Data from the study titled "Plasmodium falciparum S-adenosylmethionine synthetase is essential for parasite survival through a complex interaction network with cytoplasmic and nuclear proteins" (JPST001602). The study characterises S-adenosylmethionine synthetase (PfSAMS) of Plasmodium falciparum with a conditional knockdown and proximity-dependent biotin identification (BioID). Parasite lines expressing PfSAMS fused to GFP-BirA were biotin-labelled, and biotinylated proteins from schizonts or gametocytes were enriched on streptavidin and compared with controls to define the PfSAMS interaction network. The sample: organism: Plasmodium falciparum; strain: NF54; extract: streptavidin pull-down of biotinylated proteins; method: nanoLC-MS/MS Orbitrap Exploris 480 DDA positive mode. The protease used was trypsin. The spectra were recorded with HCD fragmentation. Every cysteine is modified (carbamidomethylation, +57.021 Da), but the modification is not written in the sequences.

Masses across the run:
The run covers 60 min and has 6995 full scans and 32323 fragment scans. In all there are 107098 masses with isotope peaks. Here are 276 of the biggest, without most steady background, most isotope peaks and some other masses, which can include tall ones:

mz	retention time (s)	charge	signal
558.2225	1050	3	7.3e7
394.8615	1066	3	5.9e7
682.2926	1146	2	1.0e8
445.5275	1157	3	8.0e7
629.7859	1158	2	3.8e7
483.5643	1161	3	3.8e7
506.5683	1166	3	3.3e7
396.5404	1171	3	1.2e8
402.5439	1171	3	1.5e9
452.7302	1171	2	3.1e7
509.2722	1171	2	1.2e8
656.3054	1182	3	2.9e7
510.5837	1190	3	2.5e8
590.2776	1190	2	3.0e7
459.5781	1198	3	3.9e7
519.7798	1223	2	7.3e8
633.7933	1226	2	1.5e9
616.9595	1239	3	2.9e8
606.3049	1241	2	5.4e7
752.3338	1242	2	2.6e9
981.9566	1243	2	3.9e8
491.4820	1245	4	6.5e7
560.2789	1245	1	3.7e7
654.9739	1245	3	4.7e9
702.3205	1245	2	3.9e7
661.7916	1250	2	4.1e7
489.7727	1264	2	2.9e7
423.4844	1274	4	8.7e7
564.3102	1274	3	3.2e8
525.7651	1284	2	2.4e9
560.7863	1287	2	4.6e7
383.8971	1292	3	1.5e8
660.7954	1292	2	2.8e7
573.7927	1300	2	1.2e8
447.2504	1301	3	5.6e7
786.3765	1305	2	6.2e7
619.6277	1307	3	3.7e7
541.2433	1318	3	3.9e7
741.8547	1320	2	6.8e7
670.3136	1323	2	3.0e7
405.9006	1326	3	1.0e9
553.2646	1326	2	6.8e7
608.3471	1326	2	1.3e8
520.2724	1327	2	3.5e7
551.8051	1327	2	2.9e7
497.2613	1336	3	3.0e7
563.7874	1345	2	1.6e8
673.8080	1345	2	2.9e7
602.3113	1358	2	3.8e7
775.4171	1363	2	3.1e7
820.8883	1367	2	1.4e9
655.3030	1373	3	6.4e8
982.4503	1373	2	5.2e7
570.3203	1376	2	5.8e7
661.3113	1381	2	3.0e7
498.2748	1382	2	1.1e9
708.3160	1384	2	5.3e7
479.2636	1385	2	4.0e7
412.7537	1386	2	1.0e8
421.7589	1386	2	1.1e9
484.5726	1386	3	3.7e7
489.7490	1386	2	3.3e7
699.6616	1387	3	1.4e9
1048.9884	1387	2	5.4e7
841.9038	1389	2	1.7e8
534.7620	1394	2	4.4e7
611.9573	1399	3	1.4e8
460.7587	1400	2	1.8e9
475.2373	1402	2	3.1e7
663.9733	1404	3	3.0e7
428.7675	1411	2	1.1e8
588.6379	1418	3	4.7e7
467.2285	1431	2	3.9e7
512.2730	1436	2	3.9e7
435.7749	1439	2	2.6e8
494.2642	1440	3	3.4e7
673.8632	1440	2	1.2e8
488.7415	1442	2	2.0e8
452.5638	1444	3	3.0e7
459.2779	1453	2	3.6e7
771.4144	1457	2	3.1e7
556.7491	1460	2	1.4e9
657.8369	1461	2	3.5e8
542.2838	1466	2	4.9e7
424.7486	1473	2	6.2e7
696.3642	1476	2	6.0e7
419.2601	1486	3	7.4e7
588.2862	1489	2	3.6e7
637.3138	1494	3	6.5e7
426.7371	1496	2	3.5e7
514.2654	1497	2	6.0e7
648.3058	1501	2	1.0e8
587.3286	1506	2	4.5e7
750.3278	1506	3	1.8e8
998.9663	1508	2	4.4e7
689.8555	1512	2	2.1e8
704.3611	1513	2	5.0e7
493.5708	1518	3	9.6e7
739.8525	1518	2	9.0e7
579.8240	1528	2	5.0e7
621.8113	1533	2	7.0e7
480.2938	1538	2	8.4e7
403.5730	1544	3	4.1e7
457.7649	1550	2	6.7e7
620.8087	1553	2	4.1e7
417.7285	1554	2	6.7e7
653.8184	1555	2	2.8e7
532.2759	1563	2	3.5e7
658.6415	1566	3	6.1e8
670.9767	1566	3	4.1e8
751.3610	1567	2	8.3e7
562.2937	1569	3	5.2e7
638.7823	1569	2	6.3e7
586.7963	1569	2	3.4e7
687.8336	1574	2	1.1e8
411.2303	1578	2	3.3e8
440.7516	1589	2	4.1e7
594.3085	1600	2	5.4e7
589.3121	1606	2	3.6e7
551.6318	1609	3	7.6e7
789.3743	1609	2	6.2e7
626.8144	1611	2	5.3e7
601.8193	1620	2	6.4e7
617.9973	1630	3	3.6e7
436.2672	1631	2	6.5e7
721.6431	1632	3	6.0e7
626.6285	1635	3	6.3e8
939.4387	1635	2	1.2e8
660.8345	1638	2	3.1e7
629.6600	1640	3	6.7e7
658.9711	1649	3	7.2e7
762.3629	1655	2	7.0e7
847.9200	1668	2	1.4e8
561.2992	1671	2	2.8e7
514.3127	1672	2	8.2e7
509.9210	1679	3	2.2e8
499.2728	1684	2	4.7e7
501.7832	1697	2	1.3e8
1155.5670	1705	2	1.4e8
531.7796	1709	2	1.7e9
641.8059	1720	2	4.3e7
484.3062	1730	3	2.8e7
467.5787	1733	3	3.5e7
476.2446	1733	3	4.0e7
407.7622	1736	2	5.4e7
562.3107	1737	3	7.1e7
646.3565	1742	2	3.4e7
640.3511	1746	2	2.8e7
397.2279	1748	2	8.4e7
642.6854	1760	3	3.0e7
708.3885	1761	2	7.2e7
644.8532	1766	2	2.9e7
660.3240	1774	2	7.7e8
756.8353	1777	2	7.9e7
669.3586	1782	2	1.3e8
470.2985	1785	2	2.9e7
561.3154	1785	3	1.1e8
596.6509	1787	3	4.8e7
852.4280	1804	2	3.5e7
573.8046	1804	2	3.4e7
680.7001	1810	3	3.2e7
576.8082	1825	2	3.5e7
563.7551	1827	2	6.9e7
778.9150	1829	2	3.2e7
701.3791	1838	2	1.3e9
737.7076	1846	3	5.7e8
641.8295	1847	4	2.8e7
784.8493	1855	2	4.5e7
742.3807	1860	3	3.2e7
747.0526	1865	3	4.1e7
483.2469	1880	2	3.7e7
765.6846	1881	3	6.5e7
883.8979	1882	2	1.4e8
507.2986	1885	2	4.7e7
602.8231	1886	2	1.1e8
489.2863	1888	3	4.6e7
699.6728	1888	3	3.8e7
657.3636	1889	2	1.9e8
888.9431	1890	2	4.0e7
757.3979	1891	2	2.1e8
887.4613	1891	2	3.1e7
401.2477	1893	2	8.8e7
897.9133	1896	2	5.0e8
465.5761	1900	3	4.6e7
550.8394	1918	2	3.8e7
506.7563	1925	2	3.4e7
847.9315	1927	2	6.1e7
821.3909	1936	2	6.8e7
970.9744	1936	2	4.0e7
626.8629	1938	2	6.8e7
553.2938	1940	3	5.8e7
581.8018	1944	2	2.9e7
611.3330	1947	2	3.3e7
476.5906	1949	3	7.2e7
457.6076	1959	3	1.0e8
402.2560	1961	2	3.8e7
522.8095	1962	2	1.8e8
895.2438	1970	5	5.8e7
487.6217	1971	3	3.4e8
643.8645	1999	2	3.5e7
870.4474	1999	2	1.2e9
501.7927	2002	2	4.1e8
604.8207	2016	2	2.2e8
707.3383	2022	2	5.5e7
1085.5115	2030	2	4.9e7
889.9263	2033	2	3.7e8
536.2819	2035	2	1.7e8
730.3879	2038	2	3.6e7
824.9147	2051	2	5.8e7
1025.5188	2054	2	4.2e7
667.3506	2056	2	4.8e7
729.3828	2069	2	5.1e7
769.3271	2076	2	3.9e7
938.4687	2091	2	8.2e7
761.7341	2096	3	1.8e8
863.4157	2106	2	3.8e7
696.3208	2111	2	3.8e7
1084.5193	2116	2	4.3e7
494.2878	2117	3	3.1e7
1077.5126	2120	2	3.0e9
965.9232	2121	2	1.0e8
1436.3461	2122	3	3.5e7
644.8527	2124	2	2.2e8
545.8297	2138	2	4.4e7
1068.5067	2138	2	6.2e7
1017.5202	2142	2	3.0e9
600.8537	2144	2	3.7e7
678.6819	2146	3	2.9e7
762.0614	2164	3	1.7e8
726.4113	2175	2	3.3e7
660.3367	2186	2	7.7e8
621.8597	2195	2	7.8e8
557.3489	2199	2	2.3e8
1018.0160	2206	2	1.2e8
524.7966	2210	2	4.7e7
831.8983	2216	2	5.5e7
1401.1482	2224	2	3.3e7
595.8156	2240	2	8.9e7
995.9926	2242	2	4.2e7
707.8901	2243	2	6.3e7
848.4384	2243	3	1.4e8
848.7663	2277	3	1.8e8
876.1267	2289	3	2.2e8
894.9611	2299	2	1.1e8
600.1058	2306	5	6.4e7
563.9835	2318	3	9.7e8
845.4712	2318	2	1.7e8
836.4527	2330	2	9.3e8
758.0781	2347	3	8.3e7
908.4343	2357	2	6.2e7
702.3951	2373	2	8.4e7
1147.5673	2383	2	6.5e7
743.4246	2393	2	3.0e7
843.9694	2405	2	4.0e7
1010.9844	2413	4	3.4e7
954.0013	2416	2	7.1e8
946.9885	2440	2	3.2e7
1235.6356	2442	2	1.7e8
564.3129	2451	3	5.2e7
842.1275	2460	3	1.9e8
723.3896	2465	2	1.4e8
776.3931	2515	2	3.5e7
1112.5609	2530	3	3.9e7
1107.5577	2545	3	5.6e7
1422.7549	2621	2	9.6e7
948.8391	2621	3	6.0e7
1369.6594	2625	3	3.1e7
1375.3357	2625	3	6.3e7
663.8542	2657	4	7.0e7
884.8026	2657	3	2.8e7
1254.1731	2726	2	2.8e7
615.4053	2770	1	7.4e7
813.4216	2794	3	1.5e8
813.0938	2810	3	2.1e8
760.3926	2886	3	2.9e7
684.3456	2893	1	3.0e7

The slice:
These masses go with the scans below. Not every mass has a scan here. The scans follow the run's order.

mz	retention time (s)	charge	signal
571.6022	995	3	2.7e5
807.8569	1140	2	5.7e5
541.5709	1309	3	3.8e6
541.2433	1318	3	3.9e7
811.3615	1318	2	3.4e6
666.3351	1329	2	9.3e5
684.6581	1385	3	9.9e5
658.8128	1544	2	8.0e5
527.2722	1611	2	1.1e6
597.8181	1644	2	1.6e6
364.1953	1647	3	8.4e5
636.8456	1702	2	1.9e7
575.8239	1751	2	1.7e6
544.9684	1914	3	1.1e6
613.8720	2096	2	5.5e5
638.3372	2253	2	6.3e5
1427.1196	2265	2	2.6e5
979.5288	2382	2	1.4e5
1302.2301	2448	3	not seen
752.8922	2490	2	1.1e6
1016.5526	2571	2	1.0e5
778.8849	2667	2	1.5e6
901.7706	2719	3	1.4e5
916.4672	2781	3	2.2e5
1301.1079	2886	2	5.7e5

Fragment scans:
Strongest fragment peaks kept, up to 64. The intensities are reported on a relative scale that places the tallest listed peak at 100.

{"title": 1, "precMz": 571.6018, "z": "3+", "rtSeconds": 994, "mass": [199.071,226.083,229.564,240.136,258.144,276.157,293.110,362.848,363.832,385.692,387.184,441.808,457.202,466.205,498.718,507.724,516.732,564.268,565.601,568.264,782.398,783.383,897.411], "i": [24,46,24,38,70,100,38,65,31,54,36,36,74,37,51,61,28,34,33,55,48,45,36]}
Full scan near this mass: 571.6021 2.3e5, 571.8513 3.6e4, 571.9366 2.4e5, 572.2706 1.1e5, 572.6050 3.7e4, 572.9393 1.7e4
Identified fragments: 276.157: y2 | 568.264: y4 | 782.398: y6 | 466.205: b8^2 | 516.732: b9^2 | 258.144: y2-H2O | 387.184: y3-H2O | 783.383: y13-H2O^2 | 226.083: b2-H2O | 457.202: b8-H2O^2 | 507.724: b9-H2O^2 | 564.268: b10-H2O^2 | 565.601: precursor-H2O^3
Sequence: ENAHINHDTLYEEK
ID confidence: very likely, 90%

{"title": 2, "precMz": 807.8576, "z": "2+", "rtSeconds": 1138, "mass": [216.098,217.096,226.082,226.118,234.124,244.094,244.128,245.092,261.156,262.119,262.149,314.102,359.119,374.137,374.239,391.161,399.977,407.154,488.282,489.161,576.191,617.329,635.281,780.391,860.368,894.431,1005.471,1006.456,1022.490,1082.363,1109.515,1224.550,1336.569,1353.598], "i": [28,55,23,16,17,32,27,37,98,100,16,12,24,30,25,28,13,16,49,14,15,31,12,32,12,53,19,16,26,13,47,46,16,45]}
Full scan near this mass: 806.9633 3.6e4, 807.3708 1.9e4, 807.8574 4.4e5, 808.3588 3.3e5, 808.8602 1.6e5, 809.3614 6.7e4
Identified fragments: 261.156: y2 | 374.239: y3 | 488.282: y4 | 617.329: y5 | 780.391: y6 | 894.431: y7 | 1022.490: y8 | 1109.515: y9 | 1224.550: y10 | 1353.598: y11 | 262.119: b2 | 391.161: b3 | 244.128: y2-NH3 | 1005.471: y8-NH3 | 245.092: b2-NH3 | 374.137: b3-NH3 | 489.161: b4-NH3 | 576.191: b5-NH3 | 234.124: a2 | 216.098: internal-SQ | 226.082: internal-NE-H2O | 244.094: internal-NE | 359.119: internal-NED | 407.154: internal-NYE
Sequence: FNEDSQNYENINK
ID confidence: near certain, 99%

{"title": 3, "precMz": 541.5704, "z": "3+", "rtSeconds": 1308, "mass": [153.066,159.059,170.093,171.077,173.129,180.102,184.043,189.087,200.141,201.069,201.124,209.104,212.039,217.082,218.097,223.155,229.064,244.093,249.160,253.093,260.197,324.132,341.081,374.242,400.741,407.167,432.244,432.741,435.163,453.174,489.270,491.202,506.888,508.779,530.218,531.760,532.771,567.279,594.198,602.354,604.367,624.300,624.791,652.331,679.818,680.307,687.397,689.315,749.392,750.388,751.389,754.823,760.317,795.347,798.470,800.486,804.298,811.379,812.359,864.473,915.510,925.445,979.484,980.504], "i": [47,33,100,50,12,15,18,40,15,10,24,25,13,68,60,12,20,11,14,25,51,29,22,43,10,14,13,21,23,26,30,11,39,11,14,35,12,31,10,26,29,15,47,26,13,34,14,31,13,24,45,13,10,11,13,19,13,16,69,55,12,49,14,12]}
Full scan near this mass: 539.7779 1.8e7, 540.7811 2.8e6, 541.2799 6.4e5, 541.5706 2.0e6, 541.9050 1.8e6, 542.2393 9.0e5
Identified fragments: 260.197: y2 | 374.242: y3 | 489.270: y4 | 652.331: y5 | 812.359: y6 | 925.445: y7 | 531.760: y8^2 | 567.279: y9^2 | 624.791: y10^2 | 689.315: y11^2 | 754.823: y12^2 | 795.347: y6-NH3 | 680.307: y11-H2O^2 | 229.064: b2-NH3 | 218.097: a2 | 324.132: internal-DAH | 453.174: internal-EDAH
Sequence: NMEDAHICYN(+0.98)NLK
ID confidence: very likely, 90%
Not ruled out: NMEDAHICYNN(+0.98)LK, long shot, 10%

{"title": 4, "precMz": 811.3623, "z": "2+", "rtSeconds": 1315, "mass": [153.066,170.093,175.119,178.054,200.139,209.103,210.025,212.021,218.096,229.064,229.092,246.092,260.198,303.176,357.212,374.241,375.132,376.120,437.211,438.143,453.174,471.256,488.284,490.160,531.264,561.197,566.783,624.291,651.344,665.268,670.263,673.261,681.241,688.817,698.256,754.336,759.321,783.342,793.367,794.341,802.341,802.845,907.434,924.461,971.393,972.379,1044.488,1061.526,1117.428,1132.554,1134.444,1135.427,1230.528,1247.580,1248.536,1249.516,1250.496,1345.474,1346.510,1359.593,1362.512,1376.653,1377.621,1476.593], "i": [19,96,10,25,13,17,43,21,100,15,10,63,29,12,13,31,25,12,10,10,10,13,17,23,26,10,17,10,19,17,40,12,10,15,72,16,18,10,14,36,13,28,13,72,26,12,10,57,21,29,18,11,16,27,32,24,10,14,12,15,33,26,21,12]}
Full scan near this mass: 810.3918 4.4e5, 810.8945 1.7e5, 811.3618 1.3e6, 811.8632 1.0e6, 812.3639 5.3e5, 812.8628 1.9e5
Relative to scan 3, this peptide measures about 0.98 Da lighter. The peaks in common include that scan's y2 and y3. Moved by the same mass, divided by the ion's charge: scan 3's y4 to 488.284, y5 to 651.344, y7 to 924.461, y8^2 to 531.264, y9^2 to 566.783.
Identified fragments: 260.198: y2 | 374.241: y3 | 488.284: y4 | 651.344: y5 | 924.461: y7 | 1061.526: y8 | 531.264: y8^2 | 1132.554: y9 | 566.783: y9^2 | 1247.580: y10 | 624.291: y10^2 | 1376.653: y11 | 688.817: y11^2 | 754.336: y12^2 | 246.092: b2 | 375.132: b3 | 490.160: b4 | 561.197: b5 | 698.256: b6 | 1134.444: b9 | 1362.512: b11 | 357.212: y3-NH3 | 471.256: y4-NH3 | 794.341: y6-NH3 | 907.434: y7-NH3 | 1044.488: y8-NH3 | 1359.593: y11-NH3 | 229.064: b2-NH3 | 681.241: b6-NH3 | 1117.428: b9-NH3 | 1345.474: b11-NH3 | 673.261: b11-NH3^2 | 218.096: a2 | 670.263: a6 | 802.341: precursor-H2O^2 | 802.845: precursor-NH3^2 | 209.103: internal-AH | 229.092: internal-NN | 376.120: internal-MED | 437.211: internal-DAHI | 438.143: internal-CYN | 453.174: internal-EDAH
Sequence: NMEDAHICYNNLK
ID confidence: near certain, 99%

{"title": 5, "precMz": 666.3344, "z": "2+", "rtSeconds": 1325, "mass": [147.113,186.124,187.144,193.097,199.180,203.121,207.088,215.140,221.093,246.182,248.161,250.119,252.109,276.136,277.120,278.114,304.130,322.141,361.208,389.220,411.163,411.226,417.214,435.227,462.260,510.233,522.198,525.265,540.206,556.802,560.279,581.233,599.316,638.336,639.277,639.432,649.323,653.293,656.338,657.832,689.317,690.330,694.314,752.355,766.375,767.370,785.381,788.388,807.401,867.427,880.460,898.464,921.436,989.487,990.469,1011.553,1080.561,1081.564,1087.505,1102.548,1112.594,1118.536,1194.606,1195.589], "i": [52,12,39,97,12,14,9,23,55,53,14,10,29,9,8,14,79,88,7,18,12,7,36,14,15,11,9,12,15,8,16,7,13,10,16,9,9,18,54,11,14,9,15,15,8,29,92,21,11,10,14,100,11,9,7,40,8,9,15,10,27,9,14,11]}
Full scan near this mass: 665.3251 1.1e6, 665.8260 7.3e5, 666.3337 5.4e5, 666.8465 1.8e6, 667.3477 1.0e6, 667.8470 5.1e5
Identified fragments: 147.113: y1 | 248.161: y2 | 411.226: y3 | 525.265: y4 | 1080.561: y9 | 1194.606: y10 | 252.109: b2 | 581.233: b5 | 694.314: b6 | 807.401: b7 | 921.436: b8 | 657.832: precursor-NH3^2 | 1081.564: y9 isotope
Sequence: HNAEELINYTK
ID confidence: very likely, 90%

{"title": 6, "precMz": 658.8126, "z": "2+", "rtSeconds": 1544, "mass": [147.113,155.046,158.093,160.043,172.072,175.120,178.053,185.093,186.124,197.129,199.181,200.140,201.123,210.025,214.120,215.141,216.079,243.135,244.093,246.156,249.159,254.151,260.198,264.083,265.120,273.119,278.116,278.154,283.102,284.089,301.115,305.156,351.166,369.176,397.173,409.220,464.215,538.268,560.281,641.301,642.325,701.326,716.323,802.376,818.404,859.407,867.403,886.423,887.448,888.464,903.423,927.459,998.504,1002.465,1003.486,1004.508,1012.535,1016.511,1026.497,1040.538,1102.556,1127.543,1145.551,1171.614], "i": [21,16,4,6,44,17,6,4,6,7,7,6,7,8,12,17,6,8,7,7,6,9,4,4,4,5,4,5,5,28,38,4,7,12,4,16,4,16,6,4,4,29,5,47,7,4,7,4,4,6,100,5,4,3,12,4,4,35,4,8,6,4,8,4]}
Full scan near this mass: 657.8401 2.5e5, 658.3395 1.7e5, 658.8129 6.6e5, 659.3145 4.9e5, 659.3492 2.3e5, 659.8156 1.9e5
Identified fragments: 175.120: y1 | 409.220: y3 | 538.268: y4 | 701.326: y5 | 351.166: y5^2 | 802.376: y6 | 903.423: y7 | 1016.511: y8 | 1145.551: y9 | 172.072: b2 | 301.115: b3 | 158.093: y1-NH3 | 998.504: y8-H2O | 1127.543: y9-H2O | 155.046: b2-NH3 | 283.102: b3-H2O | 284.089: b3-NH3 | 397.173: b4-NH3 | 273.119: a3 | 197.129: internal-LT-H2O | 215.141: internal-LT | 243.135: internal-EL | 244.093: internal-NE | 265.120: internal-TY
Sequence: GNELTTYESFR
ID confidence: near certain, 99%

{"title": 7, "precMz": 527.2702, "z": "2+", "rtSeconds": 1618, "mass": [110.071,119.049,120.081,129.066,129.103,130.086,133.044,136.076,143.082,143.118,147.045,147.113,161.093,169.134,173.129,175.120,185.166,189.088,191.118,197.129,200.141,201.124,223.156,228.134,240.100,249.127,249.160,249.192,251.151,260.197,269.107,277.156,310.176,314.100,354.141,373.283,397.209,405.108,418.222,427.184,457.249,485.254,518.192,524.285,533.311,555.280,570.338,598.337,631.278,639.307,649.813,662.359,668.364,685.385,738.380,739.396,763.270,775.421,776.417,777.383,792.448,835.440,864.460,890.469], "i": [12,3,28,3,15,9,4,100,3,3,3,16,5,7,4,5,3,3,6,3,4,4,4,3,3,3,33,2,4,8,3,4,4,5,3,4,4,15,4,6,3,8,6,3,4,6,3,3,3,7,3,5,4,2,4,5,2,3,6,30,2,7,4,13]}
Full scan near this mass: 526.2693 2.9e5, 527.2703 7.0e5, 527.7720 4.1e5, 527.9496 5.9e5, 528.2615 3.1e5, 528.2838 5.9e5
Identified fragments: 147.113: y1 | 260.197: y2 | 373.283: y3 | 533.311: y4 | 662.359: y5 | 777.383: y6 | 890.469: y7 | 277.156: b2 | 129.103: y1-H2O | 130.086: y1-NH3 | 249.160: a2 | 405.108: internal-DEC | 518.192: internal-LDEC | 133.044: Imm-C(cam) | 136.076: Imm-Y
Sequence: YLDECILK
ID confidence: near certain, 99%

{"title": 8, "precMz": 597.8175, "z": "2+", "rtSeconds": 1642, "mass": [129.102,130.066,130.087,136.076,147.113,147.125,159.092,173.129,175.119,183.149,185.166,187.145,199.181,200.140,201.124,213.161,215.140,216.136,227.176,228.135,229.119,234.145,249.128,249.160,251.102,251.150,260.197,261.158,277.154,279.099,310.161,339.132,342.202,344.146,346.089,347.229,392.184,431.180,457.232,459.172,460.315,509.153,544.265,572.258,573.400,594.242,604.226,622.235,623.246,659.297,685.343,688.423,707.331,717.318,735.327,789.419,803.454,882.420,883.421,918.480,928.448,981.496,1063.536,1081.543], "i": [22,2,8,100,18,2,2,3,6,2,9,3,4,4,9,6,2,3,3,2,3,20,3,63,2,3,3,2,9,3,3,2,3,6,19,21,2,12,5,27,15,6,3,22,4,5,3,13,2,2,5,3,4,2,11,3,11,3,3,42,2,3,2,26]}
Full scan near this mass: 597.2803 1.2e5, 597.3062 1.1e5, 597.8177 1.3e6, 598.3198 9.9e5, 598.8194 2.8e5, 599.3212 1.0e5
Identified fragments: 147.113: y1 | 234.145: y2 | 347.229: y3 | 460.315: y4 | 573.400: y5 | 688.423: y6 | 803.454: y7 | 918.480: y8 | 1081.543: y9 | 277.154: b2 | 392.184: b3 | 622.235: b5 | 735.327: b6 | 129.102: y1-H2O | 130.087: y1-NH3 | 216.136: y2-H2O | 1063.536: y9-H2O | 604.226: b5-H2O | 717.318: b6-H2O | 249.160: a2 | 594.242: a5 | 707.331: a6 | 173.129: internal-IS-CO | 199.181: internal-II-CO | 201.124: internal-IS | 227.176: internal-II | 229.119: internal-DI | 251.102: internal-YD-CO | 279.099: internal-YD | 342.202: internal-DII | 344.146: internal-DDI | 346.089: internal-DDD | 457.232: internal-DDII | 459.172: internal-DDDI | 509.153: internal-YDDD | 136.076: Imm-Y
Sequence: IYDDDIIISK
ID confidence: near certain, 99%

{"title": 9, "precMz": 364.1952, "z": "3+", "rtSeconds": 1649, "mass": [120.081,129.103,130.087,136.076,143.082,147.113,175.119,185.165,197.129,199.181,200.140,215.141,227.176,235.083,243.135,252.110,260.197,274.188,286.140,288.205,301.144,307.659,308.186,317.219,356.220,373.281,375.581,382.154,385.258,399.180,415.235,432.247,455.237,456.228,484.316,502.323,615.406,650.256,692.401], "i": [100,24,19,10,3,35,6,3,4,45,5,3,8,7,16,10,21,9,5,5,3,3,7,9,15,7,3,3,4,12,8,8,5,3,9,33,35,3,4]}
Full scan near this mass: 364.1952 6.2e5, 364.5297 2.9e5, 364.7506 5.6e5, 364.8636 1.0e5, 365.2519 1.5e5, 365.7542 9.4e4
Identified fragments: 147.113: y1 | 260.197: y2 | 317.219: y3 | 432.247: y4 | 692.401: y6 | 415.235: y7^2 | 399.180: b3 | 129.103: y1-H2O | 130.087: y1-NH3 | 382.154: b3-NH3 | 252.110: internal-NH | 286.140: internal-LDG | 120.081: Imm-F
Sequence: FNHFLDGLK
ID confidence: near certain, 99%

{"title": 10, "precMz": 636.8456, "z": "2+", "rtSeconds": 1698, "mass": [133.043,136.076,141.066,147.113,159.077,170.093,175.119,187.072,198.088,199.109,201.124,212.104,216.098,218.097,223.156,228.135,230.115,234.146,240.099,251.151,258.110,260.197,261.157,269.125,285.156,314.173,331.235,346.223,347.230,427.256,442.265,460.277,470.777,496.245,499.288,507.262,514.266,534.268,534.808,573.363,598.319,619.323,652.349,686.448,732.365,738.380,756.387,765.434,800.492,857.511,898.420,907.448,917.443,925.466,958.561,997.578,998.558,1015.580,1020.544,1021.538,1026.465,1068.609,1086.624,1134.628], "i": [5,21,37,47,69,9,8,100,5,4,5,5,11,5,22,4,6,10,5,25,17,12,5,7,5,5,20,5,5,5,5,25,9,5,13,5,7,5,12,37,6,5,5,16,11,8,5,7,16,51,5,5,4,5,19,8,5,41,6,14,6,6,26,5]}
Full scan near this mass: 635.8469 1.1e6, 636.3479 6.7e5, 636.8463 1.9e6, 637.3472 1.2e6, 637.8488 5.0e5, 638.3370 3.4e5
Identified fragments: 147.113: y1 | 260.197: y2 | 331.235: y3 | 460.277: y4 | 573.363: y5 | 686.448: y6 | 800.492: y7 | 857.511: y8 | 958.561: y9 | 1015.580: y10 | 1086.624: y11 | 187.072: b2 | 258.110: b3 | 442.265: y4-H2O | 470.777: y9-H2O^2 | 997.578: y10-H2O | 998.558: y10-NH3 | 499.288: y10-H2O^2 | 1068.609: y11-H2O | 534.808: y11-H2O^2 | 240.099: b3-H2O | 159.077: a2 | 230.115: a3 | 198.088: internal-GTG-H2O | 216.098: internal-GTG | 228.135: internal-NI | 285.156: internal-GNI | 314.173: internal-IEA | 427.256: internal-IIEA
Sequence: GEAGTGNIIEAIK
ID confidence: near certain, 99%

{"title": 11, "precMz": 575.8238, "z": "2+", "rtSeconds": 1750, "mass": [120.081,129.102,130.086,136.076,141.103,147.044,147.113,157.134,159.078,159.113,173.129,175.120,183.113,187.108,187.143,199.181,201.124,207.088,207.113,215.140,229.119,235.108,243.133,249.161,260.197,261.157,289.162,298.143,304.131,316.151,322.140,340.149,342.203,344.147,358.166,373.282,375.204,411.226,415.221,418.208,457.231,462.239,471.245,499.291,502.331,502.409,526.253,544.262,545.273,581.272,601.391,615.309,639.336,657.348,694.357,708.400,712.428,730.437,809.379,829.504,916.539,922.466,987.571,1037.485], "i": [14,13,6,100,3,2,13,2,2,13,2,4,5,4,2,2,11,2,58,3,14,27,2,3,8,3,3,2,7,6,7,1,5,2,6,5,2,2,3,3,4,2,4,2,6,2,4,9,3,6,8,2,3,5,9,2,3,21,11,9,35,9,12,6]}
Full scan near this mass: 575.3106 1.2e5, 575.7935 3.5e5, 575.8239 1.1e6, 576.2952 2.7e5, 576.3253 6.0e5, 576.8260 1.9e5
Identified fragments: 147.113: y1 | 260.197: y2 | 373.282: y3 | 502.331: y4 | 601.391: y5 | 730.437: y6 | 829.504: y7 | 916.539: y8 | 987.571: y9 | 235.108: b2 | 322.140: b3 | 129.102: y1-H2O | 130.086: y1-NH3 | 712.428: y6-H2O | 304.131: b3-H2O | 207.113: a2 | 159.078: internal-AS | 159.113: internal-SV-CO | 187.108: internal-SV | 201.124: internal-VE-CO | 215.140: internal-EI-CO | 229.119: internal-VE | 243.133: internal-EI | 298.143: internal-SVE-H2O | 316.151: internal-SVE | 342.203: internal-VEI | 415.221: internal-SVEV | 457.231: internal-VEVE | 471.245: internal-EVEI | 136.076: Imm-Y
Sequence: YASVEVEIIK
ID confidence: near certain, 99%

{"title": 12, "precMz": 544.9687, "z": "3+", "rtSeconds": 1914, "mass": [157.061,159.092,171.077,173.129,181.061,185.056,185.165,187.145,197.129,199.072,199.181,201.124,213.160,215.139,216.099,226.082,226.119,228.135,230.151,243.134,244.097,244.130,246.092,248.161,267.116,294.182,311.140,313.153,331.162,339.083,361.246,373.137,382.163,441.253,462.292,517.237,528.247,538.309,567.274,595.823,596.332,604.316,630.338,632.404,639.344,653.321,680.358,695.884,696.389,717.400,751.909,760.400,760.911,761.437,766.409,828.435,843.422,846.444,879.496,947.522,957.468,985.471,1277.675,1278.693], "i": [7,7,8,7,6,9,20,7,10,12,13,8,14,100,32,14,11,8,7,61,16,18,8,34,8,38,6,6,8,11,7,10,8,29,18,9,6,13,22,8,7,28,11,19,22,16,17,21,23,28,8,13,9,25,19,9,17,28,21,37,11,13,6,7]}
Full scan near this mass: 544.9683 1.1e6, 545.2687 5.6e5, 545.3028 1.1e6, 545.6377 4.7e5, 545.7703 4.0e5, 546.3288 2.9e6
Identified fragments: 248.161: y2 | 361.246: y3 | 462.292: y4 | 632.404: y6 | 761.437: y7 | 947.522: y8 | 538.309: y9^2 | 595.823: y10^2 | 1277.675: y11 | 639.344: y11^2 | 695.884: y12^2 | 760.400: y13^2 | 243.134: b2 | 230.151: y2-H2O | 630.338: y11-H2O^2 | 215.139: a2 | 313.153: internal-SDK-H2O | 331.162: internal-SDK | 517.237: internal-SDKW | 159.092: Imm-W | 696.389: y12^2 isotope
Sequence: LEISDKWEGITLTK
ID confidence: near certain, 99%

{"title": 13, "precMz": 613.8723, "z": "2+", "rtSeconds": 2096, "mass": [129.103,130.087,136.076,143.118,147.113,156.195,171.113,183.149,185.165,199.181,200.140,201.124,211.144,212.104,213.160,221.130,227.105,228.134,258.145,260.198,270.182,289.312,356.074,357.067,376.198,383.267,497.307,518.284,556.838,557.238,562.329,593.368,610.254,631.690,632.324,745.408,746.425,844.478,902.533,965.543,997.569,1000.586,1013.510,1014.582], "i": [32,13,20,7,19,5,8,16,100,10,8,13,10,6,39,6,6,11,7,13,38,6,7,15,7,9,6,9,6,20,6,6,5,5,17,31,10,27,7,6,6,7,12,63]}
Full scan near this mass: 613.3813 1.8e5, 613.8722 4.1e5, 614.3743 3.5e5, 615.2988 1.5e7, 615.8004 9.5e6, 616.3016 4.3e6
Identified fragments: 147.113: y1 | 518.284: y4 | 632.324: y5 | 745.408: y6 | 844.478: y7 | 1014.582: y9 | 213.160: b2 | 270.182: b3 | 383.267: b4 | 129.103: y1-H2O | 130.087: y1-NH3 | 258.145: y2-H2O | 997.569: y9-NH3 | 185.165: a2 | 143.118: internal-GL-CO | 171.113: internal-GL | 200.140: internal-LN-CO | 228.134: internal-LN
Sequence: IVGLVLNIEEK
ID confidence: near certain, 99%

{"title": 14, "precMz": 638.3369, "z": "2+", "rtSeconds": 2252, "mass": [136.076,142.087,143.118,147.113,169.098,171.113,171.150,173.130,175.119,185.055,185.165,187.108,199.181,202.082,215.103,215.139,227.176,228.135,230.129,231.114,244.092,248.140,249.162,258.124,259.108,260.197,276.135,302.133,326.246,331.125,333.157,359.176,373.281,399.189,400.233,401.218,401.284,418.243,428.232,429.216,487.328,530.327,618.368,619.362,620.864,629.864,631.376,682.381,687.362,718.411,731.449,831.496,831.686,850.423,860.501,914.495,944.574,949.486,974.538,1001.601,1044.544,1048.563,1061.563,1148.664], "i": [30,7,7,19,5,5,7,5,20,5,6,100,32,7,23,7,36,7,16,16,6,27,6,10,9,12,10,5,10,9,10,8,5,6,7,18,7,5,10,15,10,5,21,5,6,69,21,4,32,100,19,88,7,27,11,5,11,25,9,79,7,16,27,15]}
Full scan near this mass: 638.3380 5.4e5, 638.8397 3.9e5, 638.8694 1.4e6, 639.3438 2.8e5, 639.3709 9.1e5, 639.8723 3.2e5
Identified fragments: 147.113: y1 | 260.197: y2 | 373.281: y3 | 487.328: y4 | 618.368: y5 | 731.449: y6 | 860.501: y7 | 974.538: y8 | 1061.563: y9 | 215.103: b2 | 302.133: b3 | 1044.544: y9-NH3 | 187.108: a2 | 331.125: internal-SNE | 359.176: internal-IMN
Sequence: DVSNEIMNIIK
ID confidence: near certain, 99%

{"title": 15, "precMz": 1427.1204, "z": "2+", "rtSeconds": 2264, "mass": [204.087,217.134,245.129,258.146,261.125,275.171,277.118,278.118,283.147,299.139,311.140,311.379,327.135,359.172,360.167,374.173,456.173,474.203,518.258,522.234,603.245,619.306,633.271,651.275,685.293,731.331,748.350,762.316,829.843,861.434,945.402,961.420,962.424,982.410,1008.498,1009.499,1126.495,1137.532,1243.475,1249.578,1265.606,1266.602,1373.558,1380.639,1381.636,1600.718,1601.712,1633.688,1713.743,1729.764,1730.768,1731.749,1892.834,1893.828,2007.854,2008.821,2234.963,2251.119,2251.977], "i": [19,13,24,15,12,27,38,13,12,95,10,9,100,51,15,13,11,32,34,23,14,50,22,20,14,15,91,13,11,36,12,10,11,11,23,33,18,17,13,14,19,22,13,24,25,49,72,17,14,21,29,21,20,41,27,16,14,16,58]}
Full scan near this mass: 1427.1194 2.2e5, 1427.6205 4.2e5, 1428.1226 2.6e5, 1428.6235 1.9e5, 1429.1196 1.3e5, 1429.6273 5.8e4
Identified fragments: 275.171: y2 | 518.258: y4 | 619.306: y5 | 748.350: y6 | 861.434: y7 | 1008.498: y8 | 1137.532: y9 | 1265.606: y10 | 1380.639: y11 | 1600.718: y13 | 1729.764: y14 | 1892.834: y15 | 327.135: b2 | 474.203: b3 | 603.245: b4 | 961.420: b7 | 258.146: y2-NH3 | 731.331: y6-NH3 | 299.139: a2 | 217.134: internal-PF-CO | 245.129: internal-PF | 277.118: internal-FE | 283.147: internal-YF-CO | 311.140: internal-YF | 359.172: internal-PFN | 374.173: internal-FEP | 522.234: internal-PFNY | 651.275: internal-PFNYE | 962.424: b7 isotope | 1266.602: y10 isotope | 1381.636: y11 isotope | 1601.712: y13 isotope | 1730.768: y14 isotope | 1893.828: y15 isotope
Sequence: YYFEPFNYEGYDQEFIETNEQK
ID confidence: near certain, 99%

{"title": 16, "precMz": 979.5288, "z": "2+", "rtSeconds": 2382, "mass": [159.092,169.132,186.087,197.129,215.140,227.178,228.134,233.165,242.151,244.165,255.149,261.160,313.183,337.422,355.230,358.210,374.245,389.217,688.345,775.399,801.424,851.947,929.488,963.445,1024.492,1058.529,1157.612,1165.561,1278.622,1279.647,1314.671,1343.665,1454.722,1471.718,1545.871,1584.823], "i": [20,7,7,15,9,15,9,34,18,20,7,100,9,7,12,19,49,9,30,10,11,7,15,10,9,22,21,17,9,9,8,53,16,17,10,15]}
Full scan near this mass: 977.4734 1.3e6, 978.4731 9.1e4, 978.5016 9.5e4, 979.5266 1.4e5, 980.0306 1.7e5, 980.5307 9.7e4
Identified fragments: 244.165: y2 | 358.210: y3 | 688.345: y6 | 801.424: y7 | 929.488: y8 | 1058.529: y9 | 1343.665: y12 | 1471.718: y13 | 1584.823: y14 | 261.160: b2 | 374.245: b3 | 1157.612: b10 | 233.165: a2 | 186.087: internal-QG | 227.178: internal-LI | 242.151: internal-LQ
Sequence: FLILQGEVEQIAQMNPK
ID confidence: near certain, 99%

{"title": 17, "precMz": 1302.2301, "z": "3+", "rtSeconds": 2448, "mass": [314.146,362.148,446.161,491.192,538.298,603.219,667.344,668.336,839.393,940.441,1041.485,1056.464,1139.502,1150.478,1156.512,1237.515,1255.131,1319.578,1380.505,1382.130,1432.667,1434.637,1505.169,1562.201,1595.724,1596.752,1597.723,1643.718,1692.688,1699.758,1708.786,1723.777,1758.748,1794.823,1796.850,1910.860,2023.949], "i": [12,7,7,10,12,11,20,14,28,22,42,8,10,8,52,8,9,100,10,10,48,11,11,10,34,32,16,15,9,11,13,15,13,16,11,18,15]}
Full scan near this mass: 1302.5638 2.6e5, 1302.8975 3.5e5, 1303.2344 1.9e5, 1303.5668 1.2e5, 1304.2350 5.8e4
Identified fragments: 538.298: y4 | 667.344: y5 | 839.393: y7 | 940.441: y8 | 1041.485: y9 | 1156.512: y10 | 1319.578: y11 | 1432.667: y12 | 1595.724: y13 | 1723.777: y14 | 1794.823: y15 | 491.192: b5
Sequence: SGNMTEYDNMCTLHDILDAQYIYDTTGDESYLR
ID confidence: very likely, 90%

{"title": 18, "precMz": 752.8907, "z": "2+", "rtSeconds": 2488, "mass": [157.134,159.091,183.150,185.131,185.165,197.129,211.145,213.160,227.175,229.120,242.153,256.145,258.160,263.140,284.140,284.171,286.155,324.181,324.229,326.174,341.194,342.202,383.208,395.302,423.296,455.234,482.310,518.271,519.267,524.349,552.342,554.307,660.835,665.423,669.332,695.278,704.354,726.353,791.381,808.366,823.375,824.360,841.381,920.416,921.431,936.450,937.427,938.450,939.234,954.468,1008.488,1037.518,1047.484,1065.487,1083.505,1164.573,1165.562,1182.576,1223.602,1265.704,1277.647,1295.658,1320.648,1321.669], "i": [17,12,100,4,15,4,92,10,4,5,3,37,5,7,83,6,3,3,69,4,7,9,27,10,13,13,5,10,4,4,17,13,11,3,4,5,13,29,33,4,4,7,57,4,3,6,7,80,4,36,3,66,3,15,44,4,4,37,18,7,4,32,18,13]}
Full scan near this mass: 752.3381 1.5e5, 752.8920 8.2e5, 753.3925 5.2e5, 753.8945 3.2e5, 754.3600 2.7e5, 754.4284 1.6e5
Identified fragments: 518.271: y4 | 704.354: y5 | 791.381: y6 | 938.450: y7 | 1037.518: y8 | 519.267: y8^2 | 1223.602: y9 | 1320.648: y10 | 660.835: y10^2 | 185.131: b2 | 921.431: y7-NH3 | 157.134: a2 | 383.208: internal-PWV | 159.091: Imm-W
Sequence: AIPWVFSWTQNR
ID confidence: near certain, 99%

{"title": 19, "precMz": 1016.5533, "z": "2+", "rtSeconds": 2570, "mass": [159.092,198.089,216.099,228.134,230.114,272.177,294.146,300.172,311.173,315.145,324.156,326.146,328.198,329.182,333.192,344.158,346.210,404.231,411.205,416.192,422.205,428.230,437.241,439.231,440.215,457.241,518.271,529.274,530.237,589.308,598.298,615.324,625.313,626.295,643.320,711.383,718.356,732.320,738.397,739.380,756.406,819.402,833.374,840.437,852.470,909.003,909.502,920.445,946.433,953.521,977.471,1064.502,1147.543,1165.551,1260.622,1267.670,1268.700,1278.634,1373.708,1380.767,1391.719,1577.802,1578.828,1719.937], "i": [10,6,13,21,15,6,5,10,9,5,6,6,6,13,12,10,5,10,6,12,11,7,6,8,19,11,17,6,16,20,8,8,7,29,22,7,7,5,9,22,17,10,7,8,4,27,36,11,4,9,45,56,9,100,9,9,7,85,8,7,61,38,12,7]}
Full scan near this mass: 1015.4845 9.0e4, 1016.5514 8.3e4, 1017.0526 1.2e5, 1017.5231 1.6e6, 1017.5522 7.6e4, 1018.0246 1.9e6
Identified fragments: 840.437: y6 | 953.521: y7 | 1267.670: y10 | 1380.767: y11 | 1719.937: y14 | 909.003: y15^2 | 216.099: b2 | 198.089: b2-H2O | 909.502: y15^2 isotope
Sequence: TNPPEIISNIIYIQNFR
ID confidence: very likely, 90%
Another precursor seems to contribute: INTQWLLTSGTTEANAWK, charge 2, m/z 1017.52; its peaks: 228.134: b2 | 329.182: b3 | 333.192: y2 | 404.231: y3 | 457.241: b4 | 518.271: y4 | 589.308: y5 | 643.320: b5 | 718.356: y6 | 756.406: b6 | 819.402: y7 | 920.445: y8 | 977.471: y9 | 1064.502: y10 | 1165.551: y11 | 1278.634: y12 | 1391.719: y13 | 1577.802: y14

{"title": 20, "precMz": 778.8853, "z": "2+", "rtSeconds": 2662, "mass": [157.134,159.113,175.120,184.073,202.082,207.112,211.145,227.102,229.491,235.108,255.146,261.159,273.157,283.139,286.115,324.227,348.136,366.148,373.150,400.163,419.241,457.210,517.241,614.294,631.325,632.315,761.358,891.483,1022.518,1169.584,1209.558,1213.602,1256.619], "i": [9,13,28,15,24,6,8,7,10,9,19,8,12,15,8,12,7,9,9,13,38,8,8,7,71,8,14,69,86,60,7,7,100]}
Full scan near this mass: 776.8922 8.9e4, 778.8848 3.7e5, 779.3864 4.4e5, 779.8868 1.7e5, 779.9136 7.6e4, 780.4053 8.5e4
Identified fragments: 175.120: y1 | 419.241: y3 | 631.325: y5 | 891.483: y7 | 1022.518: y8 | 1169.584: y9 | 1256.619: y10 | 202.082: b3 | 614.294: y5-NH3 | 184.073: b3-H2O | 283.139: b4-H2O | 517.241: b6-H2O | 207.112: internal-SF-CO | 235.108: internal-SF | 261.159: internal-IF | 348.136: internal-SFM-H2O | 366.148: internal-SFM | 457.210: internal-PDML
Sequence: GGSVSFMIFPDMLR
ID confidence: near certain, 99%

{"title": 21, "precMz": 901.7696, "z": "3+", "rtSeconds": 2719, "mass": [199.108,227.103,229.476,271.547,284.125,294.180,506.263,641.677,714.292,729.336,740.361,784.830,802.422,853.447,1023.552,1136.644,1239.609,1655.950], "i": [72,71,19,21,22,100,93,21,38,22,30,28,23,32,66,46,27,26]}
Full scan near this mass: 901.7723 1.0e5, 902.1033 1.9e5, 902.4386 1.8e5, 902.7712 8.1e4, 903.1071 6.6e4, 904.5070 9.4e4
Identified fragments: 294.180: y2 | 506.263: y4 | 740.361: y6 | 853.447: y7 | 1023.552: y9 | 1136.644: y10 | 227.103: b2 | 284.125: b3 | 714.292: b7 | 199.108: a2
Sequence: PEGSEVDMVEEIDHIGIISFPDFK
ID confidence: very likely, 90%

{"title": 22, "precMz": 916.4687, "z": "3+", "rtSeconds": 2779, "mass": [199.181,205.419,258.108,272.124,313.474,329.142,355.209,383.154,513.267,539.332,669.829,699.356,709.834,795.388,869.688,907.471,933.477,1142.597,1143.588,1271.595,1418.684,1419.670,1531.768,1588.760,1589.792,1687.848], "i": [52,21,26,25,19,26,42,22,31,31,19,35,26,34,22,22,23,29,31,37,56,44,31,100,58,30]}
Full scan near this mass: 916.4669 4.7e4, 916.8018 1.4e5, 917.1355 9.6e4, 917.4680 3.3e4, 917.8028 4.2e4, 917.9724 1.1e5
Identified fragments: none made
Sequence: none found

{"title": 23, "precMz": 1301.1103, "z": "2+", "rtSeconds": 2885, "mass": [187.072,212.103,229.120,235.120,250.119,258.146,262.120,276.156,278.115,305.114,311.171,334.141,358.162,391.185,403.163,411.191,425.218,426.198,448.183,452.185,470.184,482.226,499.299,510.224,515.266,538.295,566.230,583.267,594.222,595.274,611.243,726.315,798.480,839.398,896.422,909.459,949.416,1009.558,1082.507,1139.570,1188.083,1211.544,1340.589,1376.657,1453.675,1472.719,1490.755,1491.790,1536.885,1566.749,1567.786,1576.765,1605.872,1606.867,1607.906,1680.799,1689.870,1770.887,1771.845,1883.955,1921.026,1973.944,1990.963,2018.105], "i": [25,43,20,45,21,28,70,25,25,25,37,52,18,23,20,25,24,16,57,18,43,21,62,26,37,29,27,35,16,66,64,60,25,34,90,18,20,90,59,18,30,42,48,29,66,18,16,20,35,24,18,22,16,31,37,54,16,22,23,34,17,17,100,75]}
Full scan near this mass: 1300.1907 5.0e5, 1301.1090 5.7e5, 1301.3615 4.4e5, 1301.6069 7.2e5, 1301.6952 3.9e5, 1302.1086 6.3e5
Identified fragments: 276.156: y2 | 391.185: y3 | 595.274: y5 | 726.315: y6 | 839.398: y7 | 896.422: y8 | 1082.507: y9 | 1211.544: y10 | 1340.589: y11 | 1453.675: y12 | 1566.749: y13 | 1680.799: y14 | 1990.963: y17 | 187.072: b2 | 334.141: b3 | 448.183: b4 | 611.243: b5 | 258.146: y2-H2O | 1973.944: y17-NH3 | 594.222: b5-NH3 | 212.103: internal-PN | 250.119: internal-NY-CO | 262.120: internal-FN | 278.115: internal-NY | 311.171: internal-PNV | 425.218: internal-PNVN
Sequence: DAFNYPNVNILEEWGLMGFDEK
ID confidence: near certain, 99%

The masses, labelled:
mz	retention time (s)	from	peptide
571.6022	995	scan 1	ENAHINHDTLYEEK
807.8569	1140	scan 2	FNEDSQNYENINK
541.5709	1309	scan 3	NMEDAHICYN(+0.98)NLK (site uncertain)
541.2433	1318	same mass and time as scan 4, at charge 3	NMEDAHICYNNLK
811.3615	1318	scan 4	NMEDAHICYNNLK
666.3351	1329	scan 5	HNAEELINYTK
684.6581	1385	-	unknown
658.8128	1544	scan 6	GNELTTYESFR
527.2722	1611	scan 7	YLDECILK
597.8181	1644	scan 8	IYDDDIIISK
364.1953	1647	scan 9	FNHFLDGLK
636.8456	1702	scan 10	GEAGTGNIIEAIK
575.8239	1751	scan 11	YASVEVEIIK
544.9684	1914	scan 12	LEISDKWEGITLTK
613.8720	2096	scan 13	IVGLVLNIEEK
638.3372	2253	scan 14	DVSNEIMNIIK
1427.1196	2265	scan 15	YYFEPFNYEGYDQEFIETNEQK
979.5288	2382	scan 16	FLILQGEVEQIAQMNPK
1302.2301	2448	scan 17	SGNMTEYDNMCTLHDILDAQYIYDTTGDESYLR
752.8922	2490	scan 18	AIPWVFSWTQNR
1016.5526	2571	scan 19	TNPPEIISNIIYIQNFR
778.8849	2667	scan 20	GGSVSFMIFPDMLR
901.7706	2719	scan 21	PEGSEVDMVEEIDHIGIISFPDFK
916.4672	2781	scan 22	unknown
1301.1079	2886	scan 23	DAFNYPNVNILEEWGLMGFDEK